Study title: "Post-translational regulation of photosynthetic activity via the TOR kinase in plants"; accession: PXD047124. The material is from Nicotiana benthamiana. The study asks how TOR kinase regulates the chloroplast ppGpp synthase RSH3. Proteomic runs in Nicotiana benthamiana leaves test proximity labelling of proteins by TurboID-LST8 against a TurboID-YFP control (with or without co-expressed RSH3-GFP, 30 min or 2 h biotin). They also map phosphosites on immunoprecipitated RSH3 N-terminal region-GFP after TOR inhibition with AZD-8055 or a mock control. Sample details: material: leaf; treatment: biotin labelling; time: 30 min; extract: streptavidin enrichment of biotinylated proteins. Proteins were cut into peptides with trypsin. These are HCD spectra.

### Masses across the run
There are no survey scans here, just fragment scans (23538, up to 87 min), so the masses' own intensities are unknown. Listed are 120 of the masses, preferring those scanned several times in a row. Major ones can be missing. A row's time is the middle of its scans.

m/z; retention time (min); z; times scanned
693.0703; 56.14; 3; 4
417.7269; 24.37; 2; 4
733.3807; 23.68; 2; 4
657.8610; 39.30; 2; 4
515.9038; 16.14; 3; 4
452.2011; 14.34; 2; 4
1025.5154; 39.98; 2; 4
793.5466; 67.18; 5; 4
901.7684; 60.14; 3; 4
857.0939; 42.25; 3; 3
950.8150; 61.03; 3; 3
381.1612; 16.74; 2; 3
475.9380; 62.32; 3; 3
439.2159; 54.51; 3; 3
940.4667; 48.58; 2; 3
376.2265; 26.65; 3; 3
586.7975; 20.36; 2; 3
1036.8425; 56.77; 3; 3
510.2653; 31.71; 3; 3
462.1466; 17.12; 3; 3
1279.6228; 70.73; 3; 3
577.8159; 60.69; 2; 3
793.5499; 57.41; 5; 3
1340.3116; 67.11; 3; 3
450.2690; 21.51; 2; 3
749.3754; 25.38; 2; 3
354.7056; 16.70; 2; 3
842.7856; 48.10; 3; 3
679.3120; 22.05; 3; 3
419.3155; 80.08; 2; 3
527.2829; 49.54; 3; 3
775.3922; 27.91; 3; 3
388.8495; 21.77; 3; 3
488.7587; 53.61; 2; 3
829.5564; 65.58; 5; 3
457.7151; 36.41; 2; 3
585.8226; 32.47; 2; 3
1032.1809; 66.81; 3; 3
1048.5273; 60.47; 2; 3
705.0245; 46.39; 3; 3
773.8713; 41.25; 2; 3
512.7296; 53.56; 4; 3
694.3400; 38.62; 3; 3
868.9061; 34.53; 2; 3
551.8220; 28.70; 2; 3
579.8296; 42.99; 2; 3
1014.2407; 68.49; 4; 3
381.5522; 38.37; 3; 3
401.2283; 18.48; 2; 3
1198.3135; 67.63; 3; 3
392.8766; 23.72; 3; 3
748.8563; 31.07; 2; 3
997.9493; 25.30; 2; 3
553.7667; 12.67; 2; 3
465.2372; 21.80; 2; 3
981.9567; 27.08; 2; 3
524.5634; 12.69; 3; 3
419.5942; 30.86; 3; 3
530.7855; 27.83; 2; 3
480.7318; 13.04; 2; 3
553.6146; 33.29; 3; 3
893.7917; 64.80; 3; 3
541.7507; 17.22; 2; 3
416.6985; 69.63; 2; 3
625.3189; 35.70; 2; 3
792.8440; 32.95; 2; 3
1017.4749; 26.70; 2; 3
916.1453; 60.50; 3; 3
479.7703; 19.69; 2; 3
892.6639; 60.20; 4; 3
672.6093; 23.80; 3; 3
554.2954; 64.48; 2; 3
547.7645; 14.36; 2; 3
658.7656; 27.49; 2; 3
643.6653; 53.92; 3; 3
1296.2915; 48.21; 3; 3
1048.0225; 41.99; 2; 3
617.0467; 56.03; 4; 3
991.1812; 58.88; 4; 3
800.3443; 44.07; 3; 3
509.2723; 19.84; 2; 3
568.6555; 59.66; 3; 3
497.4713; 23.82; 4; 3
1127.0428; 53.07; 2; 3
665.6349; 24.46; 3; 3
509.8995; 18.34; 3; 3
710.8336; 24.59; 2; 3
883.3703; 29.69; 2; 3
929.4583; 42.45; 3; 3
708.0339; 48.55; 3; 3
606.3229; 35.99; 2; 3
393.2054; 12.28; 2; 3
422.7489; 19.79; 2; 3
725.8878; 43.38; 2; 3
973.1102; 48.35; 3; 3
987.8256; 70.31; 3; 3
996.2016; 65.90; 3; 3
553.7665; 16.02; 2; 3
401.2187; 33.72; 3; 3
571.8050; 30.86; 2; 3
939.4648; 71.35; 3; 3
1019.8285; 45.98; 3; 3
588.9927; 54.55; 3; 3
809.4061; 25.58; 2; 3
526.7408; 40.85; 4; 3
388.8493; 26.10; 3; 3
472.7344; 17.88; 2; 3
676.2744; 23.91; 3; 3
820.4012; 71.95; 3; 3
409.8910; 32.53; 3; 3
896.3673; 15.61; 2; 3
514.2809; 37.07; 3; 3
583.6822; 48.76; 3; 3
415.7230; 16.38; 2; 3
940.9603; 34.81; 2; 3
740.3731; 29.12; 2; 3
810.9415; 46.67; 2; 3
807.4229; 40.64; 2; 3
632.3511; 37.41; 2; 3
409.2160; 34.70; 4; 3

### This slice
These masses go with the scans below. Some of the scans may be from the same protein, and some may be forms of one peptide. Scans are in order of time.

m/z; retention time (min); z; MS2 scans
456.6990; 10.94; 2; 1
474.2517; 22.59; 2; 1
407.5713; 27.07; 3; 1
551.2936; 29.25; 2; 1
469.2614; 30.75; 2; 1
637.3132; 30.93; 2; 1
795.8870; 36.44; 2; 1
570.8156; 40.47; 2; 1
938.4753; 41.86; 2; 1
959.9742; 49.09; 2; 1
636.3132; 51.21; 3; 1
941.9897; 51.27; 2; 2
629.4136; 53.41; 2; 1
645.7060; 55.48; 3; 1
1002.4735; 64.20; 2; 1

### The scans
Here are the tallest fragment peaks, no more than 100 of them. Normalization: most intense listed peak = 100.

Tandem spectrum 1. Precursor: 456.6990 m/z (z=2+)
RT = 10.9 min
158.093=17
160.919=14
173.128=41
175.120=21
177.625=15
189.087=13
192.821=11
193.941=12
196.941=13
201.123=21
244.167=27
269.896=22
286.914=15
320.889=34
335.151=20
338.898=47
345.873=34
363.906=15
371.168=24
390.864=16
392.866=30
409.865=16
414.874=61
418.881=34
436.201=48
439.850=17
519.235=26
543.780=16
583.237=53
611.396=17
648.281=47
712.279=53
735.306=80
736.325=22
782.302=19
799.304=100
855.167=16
Shortlist: {"LSEM[Oxidation]TC[Carbamidomethyl]R": "99%"}
Ion assignments: 158.093 = y(1)-NH3, 173.128 = a(2), 175.120 = y(1), 201.123 = b(2), 335.151 = y(2), 436.201 = y(3), 519.235 = y(4)-CH4SO, 583.237 = y(4), 648.281 = y(5)-CH4SO, 712.279 = y(5), 799.304 = y(6)

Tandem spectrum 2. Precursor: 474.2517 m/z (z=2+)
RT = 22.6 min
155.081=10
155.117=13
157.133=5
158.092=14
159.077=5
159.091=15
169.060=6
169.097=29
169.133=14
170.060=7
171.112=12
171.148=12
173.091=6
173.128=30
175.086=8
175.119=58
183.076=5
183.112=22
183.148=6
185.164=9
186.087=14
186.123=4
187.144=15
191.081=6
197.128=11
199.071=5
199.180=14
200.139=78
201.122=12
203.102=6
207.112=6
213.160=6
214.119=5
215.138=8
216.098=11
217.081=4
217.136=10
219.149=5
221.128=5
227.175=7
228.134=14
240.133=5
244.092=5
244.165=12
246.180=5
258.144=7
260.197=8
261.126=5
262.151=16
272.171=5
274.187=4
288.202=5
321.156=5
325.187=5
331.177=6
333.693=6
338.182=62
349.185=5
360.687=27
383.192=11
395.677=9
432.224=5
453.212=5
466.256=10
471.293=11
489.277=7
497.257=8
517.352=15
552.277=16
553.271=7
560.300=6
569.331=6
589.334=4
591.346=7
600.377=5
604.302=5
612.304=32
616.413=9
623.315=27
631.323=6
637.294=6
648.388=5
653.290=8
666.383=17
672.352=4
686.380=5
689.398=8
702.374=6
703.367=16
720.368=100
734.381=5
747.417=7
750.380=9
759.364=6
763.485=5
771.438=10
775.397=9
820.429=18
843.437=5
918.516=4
Shortlist: {"NLPAVDYR": "99%"}
Ion assignments: 158.092 = y(1)-NH3, 175.119 = y(1), 200.139 = a(2), 228.134 = b(2), 321.156 = y(2)-NH3, 325.187 = b(3), 338.182 = y(2), 360.687 = y(6)²⁺, 383.192 = internal PAVD, 453.212 = y(3), 552.277 = y(4), 623.315 = y(5), 720.368 = y(6)

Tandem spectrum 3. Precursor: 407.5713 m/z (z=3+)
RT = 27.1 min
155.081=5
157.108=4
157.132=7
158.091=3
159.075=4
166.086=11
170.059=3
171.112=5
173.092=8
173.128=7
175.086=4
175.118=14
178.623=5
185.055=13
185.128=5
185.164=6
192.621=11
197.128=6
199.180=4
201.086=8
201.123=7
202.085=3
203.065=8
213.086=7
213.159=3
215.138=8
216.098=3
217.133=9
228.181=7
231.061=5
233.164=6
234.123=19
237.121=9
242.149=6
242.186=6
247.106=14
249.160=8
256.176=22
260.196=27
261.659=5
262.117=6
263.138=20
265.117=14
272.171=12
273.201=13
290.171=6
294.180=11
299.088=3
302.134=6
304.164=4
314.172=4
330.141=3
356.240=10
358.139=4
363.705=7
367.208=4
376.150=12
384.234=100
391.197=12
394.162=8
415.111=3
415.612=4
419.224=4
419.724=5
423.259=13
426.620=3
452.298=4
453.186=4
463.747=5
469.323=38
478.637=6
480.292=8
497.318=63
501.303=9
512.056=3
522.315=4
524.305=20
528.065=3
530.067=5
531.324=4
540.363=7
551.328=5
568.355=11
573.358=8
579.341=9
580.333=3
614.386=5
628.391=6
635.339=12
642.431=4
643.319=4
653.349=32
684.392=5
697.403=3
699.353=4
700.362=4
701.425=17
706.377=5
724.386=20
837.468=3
Shortlist: {"RVQLAETYLK": "99%"}
Ion assignments: 157.132 = internal LA-CO, 173.092 = internal AE-CO, 185.128 = internal LA, 192.621 = b(3)²⁺, 201.086 = internal AE, 228.181 = a(2), 237.121 = internal TY-CO, 242.149 = internal QL, 242.186 = y(2)-H2O, 247.106 = internal TY-H2O, 249.160 = b(4)²⁺, 256.176 = b(2), 260.196 = y(2), 265.117 = internal TY, 302.134 = internal AET, 314.172 = internal LAE, 356.240 = a(3), 367.208 = b(3)-NH3, 376.150 = internal ETY-H2O, 384.234 = b(3), 394.162 = internal ETY, 423.259 = y(3), 469.323 = a(4), 480.292 = b(4)-NH3, 497.318 = b(4), 524.305 = y(4), 540.363 = a(5), 551.328 = b(5)-NH3, 568.355 = b(5), 635.339 = y(5)-H2O, 653.349 = y(5), 697.403 = b(6), 706.377 = y(6)-H2O, 724.386 = y(6), 837.468 = y(7)

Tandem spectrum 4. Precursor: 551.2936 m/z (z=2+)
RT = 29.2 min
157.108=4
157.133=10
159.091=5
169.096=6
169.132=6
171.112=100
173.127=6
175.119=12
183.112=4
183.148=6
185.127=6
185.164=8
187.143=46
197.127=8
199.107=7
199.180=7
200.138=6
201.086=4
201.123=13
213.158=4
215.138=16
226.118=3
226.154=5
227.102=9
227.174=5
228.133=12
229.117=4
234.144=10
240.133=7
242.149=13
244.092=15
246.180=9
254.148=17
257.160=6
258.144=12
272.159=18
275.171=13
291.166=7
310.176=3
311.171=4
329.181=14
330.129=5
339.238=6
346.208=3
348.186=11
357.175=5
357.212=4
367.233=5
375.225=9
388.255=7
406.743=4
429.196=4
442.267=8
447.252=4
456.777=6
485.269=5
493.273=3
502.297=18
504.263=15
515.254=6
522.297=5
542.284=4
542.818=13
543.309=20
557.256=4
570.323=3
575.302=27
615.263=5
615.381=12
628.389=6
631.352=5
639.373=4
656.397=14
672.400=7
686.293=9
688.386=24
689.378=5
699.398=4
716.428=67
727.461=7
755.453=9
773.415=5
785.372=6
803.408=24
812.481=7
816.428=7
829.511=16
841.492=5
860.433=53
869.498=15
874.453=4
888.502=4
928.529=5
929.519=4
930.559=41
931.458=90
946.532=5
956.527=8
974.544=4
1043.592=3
Shortlist: {"GIAGDLAEEVK": "99%"}
Ion assignments: 171.112 = b(2), 242.149 = b(3), 244.092 = internal AGD, 246.180 = y(2), 330.129 = internal AEE, 357.175 = internal IAGD, 357.212 = y(3)-H2O, 375.225 = y(3), 429.196 = internal DLAE, 504.263 = y(4), 542.284 = precursor-H2O²⁺, 575.302 = y(5), 688.386 = y(6), 803.408 = y(7), 860.433 = y(8)
Another precursor seems to contribute: RPFAAIVGGSK, 2+, precursor 551.82. Ions: 234.144 = y(2), 291.166 = y(3), 348.186 = y(4), 447.252 = y(5), 755.453 = b(7), 869.498 = b(9), 946.532 = y(10), 956.527 = b(10)

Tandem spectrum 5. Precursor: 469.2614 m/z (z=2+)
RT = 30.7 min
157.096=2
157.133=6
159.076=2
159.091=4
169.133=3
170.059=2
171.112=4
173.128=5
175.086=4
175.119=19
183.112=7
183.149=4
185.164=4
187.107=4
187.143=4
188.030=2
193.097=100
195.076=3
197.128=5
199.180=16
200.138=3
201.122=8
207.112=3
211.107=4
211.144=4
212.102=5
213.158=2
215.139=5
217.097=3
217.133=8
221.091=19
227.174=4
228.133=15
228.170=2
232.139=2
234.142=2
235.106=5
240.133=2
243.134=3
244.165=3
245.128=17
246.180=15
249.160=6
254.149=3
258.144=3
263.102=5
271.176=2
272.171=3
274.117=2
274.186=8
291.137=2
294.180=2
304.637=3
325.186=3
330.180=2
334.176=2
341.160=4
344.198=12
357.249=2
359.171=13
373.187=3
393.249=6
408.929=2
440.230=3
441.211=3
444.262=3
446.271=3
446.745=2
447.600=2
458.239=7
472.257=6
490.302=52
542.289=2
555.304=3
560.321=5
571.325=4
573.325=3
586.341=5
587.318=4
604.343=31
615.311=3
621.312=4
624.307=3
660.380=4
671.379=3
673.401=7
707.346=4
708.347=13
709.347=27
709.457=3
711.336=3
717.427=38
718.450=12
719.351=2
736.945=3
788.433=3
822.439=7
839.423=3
Shortlist: {"GYINPFVK": "99%"}
Ion assignments: 193.097 = a(2), 221.091 = b(2), 228.170 = y(2)-H2O, 246.180 = y(2), 325.186 = internal INP, 334.176 = b(3), 344.198 = internal PFV, 359.171 = internal NPF, 393.249 = y(3), 458.239 = internal NPFV, 472.257 = internal INPF, 490.302 = y(4), 587.318 = y(5)-NH3, 604.343 = y(5), 717.427 = y(6)

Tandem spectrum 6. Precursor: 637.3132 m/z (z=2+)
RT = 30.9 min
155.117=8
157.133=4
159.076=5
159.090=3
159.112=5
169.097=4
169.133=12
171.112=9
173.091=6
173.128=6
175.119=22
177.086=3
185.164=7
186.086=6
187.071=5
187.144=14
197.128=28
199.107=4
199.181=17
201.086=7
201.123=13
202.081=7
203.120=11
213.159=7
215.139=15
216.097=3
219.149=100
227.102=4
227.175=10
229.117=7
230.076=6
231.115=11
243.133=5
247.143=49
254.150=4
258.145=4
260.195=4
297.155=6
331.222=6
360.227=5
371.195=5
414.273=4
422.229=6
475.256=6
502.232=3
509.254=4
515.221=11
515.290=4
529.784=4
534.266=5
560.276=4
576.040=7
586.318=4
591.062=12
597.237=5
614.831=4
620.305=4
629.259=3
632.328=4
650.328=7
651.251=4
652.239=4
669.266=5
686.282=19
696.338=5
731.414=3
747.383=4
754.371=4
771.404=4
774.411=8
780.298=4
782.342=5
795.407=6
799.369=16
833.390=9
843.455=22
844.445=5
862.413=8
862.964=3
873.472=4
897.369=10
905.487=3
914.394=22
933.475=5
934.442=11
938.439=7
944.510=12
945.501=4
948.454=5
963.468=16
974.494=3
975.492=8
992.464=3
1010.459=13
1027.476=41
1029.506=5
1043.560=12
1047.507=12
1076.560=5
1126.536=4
Shortlist: {"FVLDIGNHSNSA": "99%"}
Ion assignments: 159.076 = y(2)-H2O, 177.086 = y(2), 219.149 = a(2), 247.143 = b(2), 360.227 = b(3), 475.256 = b(4), 515.221 = y(5), 629.259 = y(6), 686.282 = y(7), 782.342 = y(8)-NH3, 799.369 = y(8), 897.369 = y(9)-NH3, 914.394 = y(9), 1010.459 = y(10)-NH3, 1027.476 = y(10), 1126.536 = y(11)

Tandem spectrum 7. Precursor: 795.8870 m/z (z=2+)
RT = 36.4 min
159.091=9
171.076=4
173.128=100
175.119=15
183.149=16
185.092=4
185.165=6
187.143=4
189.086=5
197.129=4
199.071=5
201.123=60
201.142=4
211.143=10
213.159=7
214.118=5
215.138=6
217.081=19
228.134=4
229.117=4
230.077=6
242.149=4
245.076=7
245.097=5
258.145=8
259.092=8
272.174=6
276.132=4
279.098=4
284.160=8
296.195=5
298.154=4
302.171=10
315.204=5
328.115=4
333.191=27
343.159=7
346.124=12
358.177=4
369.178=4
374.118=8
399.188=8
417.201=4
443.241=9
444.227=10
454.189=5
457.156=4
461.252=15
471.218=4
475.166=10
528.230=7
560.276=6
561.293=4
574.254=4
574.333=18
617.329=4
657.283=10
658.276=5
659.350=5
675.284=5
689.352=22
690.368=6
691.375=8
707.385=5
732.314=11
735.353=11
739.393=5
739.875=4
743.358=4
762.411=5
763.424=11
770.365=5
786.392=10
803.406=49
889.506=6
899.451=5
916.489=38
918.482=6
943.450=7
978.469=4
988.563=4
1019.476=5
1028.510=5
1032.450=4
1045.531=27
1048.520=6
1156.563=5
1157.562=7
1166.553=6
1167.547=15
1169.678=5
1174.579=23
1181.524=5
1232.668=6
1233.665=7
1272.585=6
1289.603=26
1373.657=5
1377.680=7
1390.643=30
Shortlist: {"SLTDEEINDLQWK": "99%"}
Ion assignments: 159.091 = immonium W, 173.128 = a(2), 187.143 = internal LT-CO, 189.086 = internal TD-CO, 197.129 = internal LT-H2O, 199.071 = internal TD-H2O, 201.123 = b(2), 215.138 = internal LT, 217.081 = internal TD, 228.134 = internal IN, 229.117 = internal DL, 230.077 = internal ND, 242.149 = internal LQ, 245.076 = internal DE, 259.092 = internal EE, 284.160 = b(3)-H2O, 302.171 = b(3), 328.115 = internal TDE-H2O, 333.191 = y(2), 343.159 = internal IND, 346.124 = internal TDE, 374.118 = internal DEE, 399.188 = b(4)-H2O, 417.201 = b(4), 443.241 = y(3)-H2O, 444.227 = y(3)-NH3, 461.252 = y(3), 471.218 = internal NDLQ, 475.166 = internal TDEE, 528.230 = b(5)-H2O, 574.333 = y(4), 675.284 = b(6), 689.352 = y(5), 743.358 = y(12)-H2O²⁺, 770.365 = b(7)-H2O, 803.406 = y(6), 899.451 = y(7)-NH3, 916.489 = y(7), 1028.510 = y(8)-NH3, 1045.531 = y(8), 1156.563 = y(9)-H2O, 1157.562 = y(9)-NH3, 1174.579 = y(9), 1272.585 = y(10)-NH3, 1289.603 = y(10), 1390.643 = y(11)

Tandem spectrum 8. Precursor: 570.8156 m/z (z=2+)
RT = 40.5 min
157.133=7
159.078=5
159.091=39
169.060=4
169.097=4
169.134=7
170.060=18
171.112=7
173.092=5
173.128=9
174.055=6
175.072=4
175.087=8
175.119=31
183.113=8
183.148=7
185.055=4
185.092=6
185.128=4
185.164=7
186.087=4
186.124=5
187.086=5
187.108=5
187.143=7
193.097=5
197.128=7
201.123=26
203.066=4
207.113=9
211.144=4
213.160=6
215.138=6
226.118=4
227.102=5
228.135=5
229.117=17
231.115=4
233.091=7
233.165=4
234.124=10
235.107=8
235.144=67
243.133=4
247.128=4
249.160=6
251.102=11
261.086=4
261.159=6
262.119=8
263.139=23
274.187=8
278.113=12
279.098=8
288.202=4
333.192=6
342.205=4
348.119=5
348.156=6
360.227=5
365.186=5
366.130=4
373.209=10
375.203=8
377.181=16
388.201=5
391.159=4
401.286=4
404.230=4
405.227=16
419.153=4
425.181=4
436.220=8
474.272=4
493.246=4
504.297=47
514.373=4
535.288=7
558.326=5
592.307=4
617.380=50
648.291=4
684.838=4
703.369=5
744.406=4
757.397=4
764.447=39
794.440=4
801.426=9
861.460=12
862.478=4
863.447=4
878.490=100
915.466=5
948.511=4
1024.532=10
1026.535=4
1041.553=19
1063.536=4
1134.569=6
Shortlist: {"VYNFIVMVR": "99%"}
Ion assignments: 175.119 = y(1), 185.164 = internal IV-CO, 213.160 = internal IV, 231.115 = internal VM, 233.165 = internal FI-CO, 234.124 = internal NF-CO, 235.144 = a(2), 261.159 = internal FI, 262.119 = internal NF, 263.139 = b(2), 274.187 = y(2), 278.113 = internal YN, 360.227 = internal FIV, 375.203 = internal NFI, 377.181 = b(3), 388.201 = y(3)-NH3, 405.227 = y(3), 425.181 = internal YNF, 474.272 = internal NFIV, 504.297 = y(4), 617.380 = y(5), 764.447 = y(6), 861.460 = y(7)-NH3, 878.490 = y(7), 1024.532 = y(8)-NH3, 1041.553 = y(8)
Another precursor seems to contribute: LDLYAADFGWGKPEK, 3+, precursor 570.62. Ions: 229.117 = b(2), 373.209 = y(3), 558.326 = y(5), 744.406 = y(6), 801.426 = y(7)

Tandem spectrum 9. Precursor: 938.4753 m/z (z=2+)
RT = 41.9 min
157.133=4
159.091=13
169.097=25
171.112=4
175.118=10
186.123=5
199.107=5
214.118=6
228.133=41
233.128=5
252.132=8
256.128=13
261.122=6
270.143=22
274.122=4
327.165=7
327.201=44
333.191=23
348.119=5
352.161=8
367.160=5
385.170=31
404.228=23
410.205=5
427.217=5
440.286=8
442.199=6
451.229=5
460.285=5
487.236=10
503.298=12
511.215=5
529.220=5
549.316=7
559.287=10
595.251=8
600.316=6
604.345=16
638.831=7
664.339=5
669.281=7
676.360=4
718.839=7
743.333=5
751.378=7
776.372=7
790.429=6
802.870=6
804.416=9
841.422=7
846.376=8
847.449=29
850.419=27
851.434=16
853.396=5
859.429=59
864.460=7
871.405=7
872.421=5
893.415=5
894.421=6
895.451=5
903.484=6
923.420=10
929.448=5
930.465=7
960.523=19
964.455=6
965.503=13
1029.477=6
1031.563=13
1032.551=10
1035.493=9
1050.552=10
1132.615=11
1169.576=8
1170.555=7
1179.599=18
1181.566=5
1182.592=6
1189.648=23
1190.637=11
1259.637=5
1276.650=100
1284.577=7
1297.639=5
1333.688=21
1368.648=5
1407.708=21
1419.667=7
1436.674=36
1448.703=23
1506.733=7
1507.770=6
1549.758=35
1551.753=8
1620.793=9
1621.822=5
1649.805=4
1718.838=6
Shortlist: no confident match

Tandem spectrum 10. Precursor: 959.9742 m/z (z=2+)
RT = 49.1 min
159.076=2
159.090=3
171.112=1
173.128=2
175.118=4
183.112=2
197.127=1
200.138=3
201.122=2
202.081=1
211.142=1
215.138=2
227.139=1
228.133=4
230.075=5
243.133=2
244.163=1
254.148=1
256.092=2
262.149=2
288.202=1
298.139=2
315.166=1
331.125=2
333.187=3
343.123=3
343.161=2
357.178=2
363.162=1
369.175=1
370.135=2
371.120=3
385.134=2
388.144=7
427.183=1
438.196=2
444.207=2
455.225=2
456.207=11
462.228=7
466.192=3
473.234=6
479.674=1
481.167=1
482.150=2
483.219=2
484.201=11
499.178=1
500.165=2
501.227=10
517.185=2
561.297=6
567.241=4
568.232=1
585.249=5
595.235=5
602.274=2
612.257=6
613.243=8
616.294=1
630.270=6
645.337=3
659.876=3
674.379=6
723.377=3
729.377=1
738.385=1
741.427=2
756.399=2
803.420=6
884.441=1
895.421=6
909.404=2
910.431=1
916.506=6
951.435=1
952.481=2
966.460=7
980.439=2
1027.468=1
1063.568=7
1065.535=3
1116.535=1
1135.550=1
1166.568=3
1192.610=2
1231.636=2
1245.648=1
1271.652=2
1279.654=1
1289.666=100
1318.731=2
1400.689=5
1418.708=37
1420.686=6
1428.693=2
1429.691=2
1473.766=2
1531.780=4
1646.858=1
Shortlist: {"GTDNIEPEFLELVEASR": "99%"}
Ion assignments: 159.076 = b(2), 175.118 = y(1), 200.138 = internal NI-CO, 202.081 = internal DN-CO, 215.138 = internal IE-CO, 228.133 = internal NI, 230.075 = internal DN, 243.133 = internal IE, 256.092 = b(3)-H2O, 262.149 = y(2), 331.125 = internal TDN, 333.187 = y(3), 343.161 = internal DNI, 370.135 = b(4)-H2O, 371.120 = b(4)-NH3, 388.144 = b(4), 444.207 = internal TDNI, 462.228 = y(4), 473.234 = a(5), 483.219 = b(5)-H2O, 484.201 = b(5)-NH3, 501.227 = b(5), 561.297 = y(5), 602.274 = a(6), 612.257 = b(6)-H2O, 613.243 = b(6)-NH3, 616.294 = internal PEFLE, 630.270 = b(6), 645.337 = y(11)²⁺, 674.379 = y(6), 729.377 = internal PEFLEL, 803.420 = y(7), 916.506 = y(8), 1063.568 = y(9), 1192.610 = y(10), 1271.652 = y(11)-H2O, 1289.666 = y(11), 1400.689 = y(12)-H2O, 1418.708 = y(12), 1531.780 = y(13)

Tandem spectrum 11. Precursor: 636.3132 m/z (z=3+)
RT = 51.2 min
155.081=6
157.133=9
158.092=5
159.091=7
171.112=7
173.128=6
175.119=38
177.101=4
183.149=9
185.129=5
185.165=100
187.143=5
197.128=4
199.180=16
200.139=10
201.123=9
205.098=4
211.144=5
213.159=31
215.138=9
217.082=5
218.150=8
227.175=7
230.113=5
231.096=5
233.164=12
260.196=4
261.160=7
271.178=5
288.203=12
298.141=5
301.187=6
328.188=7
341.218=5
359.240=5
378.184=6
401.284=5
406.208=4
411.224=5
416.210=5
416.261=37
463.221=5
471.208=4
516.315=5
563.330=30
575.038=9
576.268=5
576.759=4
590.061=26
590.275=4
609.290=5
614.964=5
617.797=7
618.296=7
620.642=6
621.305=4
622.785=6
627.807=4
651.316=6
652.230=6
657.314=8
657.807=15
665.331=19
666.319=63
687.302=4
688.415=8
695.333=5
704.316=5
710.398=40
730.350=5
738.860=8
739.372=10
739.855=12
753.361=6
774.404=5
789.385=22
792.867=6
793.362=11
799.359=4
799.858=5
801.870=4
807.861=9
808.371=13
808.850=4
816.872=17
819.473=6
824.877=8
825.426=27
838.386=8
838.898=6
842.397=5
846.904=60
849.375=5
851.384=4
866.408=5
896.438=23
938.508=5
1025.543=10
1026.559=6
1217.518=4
Shortlist: unidentified

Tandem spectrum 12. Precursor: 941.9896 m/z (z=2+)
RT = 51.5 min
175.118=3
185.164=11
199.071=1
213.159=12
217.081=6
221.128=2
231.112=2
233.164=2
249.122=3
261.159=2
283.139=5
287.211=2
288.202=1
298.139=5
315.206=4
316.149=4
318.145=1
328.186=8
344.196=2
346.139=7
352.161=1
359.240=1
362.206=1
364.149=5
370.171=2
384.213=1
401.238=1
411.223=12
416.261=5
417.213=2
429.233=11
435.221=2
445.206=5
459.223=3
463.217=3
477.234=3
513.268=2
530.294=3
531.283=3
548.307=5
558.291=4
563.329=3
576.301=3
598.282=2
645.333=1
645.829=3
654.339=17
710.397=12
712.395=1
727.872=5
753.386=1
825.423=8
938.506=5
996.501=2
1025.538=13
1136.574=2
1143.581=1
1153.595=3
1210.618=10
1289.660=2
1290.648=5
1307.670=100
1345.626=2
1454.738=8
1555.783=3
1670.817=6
Shortlist: {"IVDTFPGQSIDFFGALR": "99%"}
Ion assignments: 175.118 = y(1), 185.164 = a(2), 199.071 = internal DT-H2O, 213.159 = b(2), 217.081 = internal DT, 221.128 = internal TF-CO, 231.112 = internal TF-H2O, 249.122 = internal TF, 283.139 = internal PGQ, 288.202 = y(2), 298.139 = internal VDT-H2O, 316.149 = internal VDT, 328.186 = b(3), 346.139 = internal DTF-H2O, 359.240 = y(3), 364.149 = internal DTF, 370.171 = internal PGQS, 401.238 = a(4), 411.223 = b(4)-H2O, 416.261 = y(4), 429.233 = b(4), 463.217 = internal VDTF, 513.268 = y(9)²⁺, 548.307 = a(5), 558.291 = b(5)-H2O, 563.329 = y(5), 576.301 = b(5), 598.282 = internal PGQSID, 645.333 = y(12)-H2O²⁺, 645.829 = y(12)-NH3²⁺, 654.339 = y(12)²⁺, 710.397 = y(6), 727.872 = y(13)²⁺, 825.423 = y(7), 938.506 = y(8), 1025.538 = y(9), 1136.574 = y(10)-NH3, 1153.595 = y(10), 1210.618 = y(11), 1289.660 = y(12)-H2O, 1290.648 = y(12)-NH3, 1307.670 = y(12), 1454.738 = y(13), 1555.783 = y(14), 1670.817 = y(15)

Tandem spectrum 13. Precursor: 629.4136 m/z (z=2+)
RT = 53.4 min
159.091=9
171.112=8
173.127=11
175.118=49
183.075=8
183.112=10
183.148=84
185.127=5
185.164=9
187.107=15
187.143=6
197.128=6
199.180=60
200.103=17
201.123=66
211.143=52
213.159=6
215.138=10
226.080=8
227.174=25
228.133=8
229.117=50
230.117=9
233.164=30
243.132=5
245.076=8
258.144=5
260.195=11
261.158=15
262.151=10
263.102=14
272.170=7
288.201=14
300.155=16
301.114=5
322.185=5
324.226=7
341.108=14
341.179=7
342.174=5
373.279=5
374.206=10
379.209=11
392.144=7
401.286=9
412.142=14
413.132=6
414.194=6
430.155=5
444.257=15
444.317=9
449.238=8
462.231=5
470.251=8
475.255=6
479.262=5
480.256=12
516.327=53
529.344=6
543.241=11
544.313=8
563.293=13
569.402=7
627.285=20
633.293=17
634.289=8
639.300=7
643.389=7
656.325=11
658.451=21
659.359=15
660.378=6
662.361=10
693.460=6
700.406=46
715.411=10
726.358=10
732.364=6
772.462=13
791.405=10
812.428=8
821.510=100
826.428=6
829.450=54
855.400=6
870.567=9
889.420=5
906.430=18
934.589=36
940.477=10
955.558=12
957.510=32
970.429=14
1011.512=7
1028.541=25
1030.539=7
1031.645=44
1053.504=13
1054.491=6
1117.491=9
Shortlist: {"LLPLYTLALLK": "99%"}
Ion assignments: 199.180 = a(2), 227.174 = b(2), 260.195 = y(2), 324.226 = b(3), 373.279 = y(3), 374.206 = internal PLY, 444.317 = y(4), 449.238 = internal YTLA, 475.255 = internal PLYT, 516.327 = y(9)²⁺, 658.451 = y(6), 821.510 = y(7), 934.589 = y(8), 1031.645 = y(9)

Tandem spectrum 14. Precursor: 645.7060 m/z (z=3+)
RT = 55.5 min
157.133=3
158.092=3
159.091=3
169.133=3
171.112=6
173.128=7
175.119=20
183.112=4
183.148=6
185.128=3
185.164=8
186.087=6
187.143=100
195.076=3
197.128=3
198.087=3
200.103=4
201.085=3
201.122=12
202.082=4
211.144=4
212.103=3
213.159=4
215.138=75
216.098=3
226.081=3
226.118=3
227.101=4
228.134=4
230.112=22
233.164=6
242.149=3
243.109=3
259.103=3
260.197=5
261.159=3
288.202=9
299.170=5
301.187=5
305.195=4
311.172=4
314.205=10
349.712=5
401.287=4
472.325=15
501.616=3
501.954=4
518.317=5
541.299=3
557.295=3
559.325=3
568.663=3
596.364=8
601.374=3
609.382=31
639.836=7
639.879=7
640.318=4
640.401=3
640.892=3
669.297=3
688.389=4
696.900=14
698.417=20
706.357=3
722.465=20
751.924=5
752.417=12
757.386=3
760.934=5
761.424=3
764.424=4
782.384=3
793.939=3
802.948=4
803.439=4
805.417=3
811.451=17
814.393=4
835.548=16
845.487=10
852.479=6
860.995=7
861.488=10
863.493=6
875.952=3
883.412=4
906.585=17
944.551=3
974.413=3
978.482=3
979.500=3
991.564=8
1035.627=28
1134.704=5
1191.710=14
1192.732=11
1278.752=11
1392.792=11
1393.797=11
Shortlist: {"LPESLSNLENLHALLLR as its M+3 isotope": "95%"}
Ion assignments: 158.092 = y(1)-NH3, 175.119 = y(1), 183.148 = a(2), 211.144 = b(2), 288.202 = y(2), 401.287 = y(3), 596.364 = y(10)²⁺, 688.389 = y(12)-NH3²⁺, 696.900 = y(12)²⁺, 722.465 = y(6), 835.548 = y(7), 852.479 = y(15)-H2O²⁺, 861.488 = y(15)²⁺, 1191.710 = y(10), 1392.792 = y(12), 1393.797 = y(12) iso1

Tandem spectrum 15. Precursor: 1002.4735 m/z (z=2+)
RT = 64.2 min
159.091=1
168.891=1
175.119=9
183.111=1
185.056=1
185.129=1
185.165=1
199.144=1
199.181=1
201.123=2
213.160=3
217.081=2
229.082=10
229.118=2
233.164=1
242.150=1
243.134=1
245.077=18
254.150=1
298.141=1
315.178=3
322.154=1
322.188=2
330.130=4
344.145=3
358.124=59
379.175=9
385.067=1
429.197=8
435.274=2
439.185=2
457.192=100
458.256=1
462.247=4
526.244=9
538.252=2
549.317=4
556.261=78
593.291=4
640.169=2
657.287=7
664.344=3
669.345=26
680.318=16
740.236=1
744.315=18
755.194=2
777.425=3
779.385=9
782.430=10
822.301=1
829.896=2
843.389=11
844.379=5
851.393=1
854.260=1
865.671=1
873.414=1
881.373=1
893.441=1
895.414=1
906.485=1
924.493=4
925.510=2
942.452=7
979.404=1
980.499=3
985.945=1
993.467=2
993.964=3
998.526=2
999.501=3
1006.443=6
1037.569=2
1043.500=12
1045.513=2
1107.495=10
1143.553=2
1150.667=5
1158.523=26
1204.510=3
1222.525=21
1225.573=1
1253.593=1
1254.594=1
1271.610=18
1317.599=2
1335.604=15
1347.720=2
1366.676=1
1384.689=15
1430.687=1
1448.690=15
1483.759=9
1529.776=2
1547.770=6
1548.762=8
Shortlist: {"[Acetyl]-ADEVVLLDTYVSMFGM[Oxidation]R": "99%"}
Ion assignments: 175.119 = y(1), 185.165 = internal VL-CO, 199.144 = internal VV, 201.123 = internal EV-CO, 213.160 = internal VL, 217.081 = internal DT, 229.082 = b(2), 229.118 = internal EV, 245.077 = internal DE, 315.178 = y(3)-CH4SO, 322.154 = y(2), 330.130 = a(3), 344.145 = internal DEV, 358.124 = b(3), 379.175 = y(3), 429.197 = a(4), 439.185 = b(4)-H2O, 457.192 = b(4), 462.247 = y(4)-CH4SO, 526.244 = y(4), 538.252 = b(5)-H2O, 556.261 = b(5), 593.291 = y(5)-CH4SO, 657.287 = y(5), 669.345 = b(6), 680.318 = y(6)-CH4SO, 744.315 = y(6), 779.385 = y(7)-CH4SO, 782.430 = b(7), 843.389 = y(7), 942.452 = y(8)-CH4SO, 980.499 = b(9)-H2O, 993.467 = precursor-H2O²⁺, 993.964 = precursor-NH3²⁺, 1006.443 = y(8), 1043.500 = y(9)-CH4SO, 1107.495 = y(9), 1143.553 = b(10)-H2O, 1158.523 = y(10)-CH4SO, 1204.510 = y(10)-H2O, 1222.525 = y(10), 1271.610 = y(11)-CH4SO, 1317.599 = y(11)-H2O, 1335.604 = y(11), 1384.689 = y(12)-CH4SO, 1430.687 = y(12)-H2O, 1448.690 = y(12), 1483.759 = y(13)-CH4SO, 1547.770 = y(13), 1548.762 = y(13) iso1

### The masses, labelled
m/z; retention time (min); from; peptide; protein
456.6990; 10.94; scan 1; LSEM[Oxidation]TC[Carbamidomethyl]R; Proteasome subunit alpha type (A0A1U7WEH6)
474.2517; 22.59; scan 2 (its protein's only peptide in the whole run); NLPAVDYR; Serine protease SPPA, chloroplastic isoform X2 (A0A1U7X5M3) (rests on one peptide)
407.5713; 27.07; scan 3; RVQLAETYLK; RCA
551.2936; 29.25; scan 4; GIAGDLAEEVK; phenylalanine--tRNA ligase (A0A1S4BI11)
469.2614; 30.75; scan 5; GYINPFVK; Protein transport protein Sec24-like At4g32640 (A0A1U7VL17)
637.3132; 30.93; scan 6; FVLDIGNHSNSA; ELI3 (B8R6B6)
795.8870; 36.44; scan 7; SLTDEEINDLQWK; phenylalanine--tRNA ligase (A0A1S4BI11)
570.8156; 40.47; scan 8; VYNFIVMVR; GSTU4
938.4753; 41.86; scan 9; unlabelled; -
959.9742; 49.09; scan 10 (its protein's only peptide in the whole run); GTDNIEPEFLELVEASR; Sugar transport protein 13 (A0A1U7VB64) (rests on one peptide)
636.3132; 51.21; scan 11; unlabelled; -
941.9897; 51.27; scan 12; IVDTFPGQSIDFFGALR; RCA
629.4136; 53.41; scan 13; LLPLYTLALLK; Protein transport protein Sec24-like At4g32640 (A0A1U7VL17)
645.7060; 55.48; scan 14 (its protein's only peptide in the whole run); LPESLSNLENLHALLLR as its M+3 isotope; Disease resistance protein RPS2-like (A0A1U7X0D1) (rests on one peptide)
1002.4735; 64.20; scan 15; [Acetyl]-ADEVVLLDTYVSMFGM[Oxidation]R; GSTU4

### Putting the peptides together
- Scans 3 and 12: 2 peptides of Ribulose bisphosphate carboxylase/oxygenase activase 2, chloroplastic (RCA, Q40565, Nicotiana tabacum). These scans cover residues 337-353 and 413-422 of its 439 residues.
- Scans 4 and 7: 2 peptides of phenylalanine--tRNA ligase (LOC107808497, A0A1S4BI11, Nicotiana tabacum). These scans cover residues 362-372 and 398-410 of its 424 residues.
- Scans 5 and 13: 2 peptides of Protein transport protein Sec24-like At4g32640 (LOC104218291, A0A1U7VL17, Nicotiana sylvestris). These scans cover residues 434-441 and 901-911 of its 1091 residues.
- Scans 8 and 15: 2 peptides of Glutathione S-transferase (GSTU4, F8UV60, Nicotiana benthamiana). These scans cover residues 2-18 and 205-213 of its 221 residues.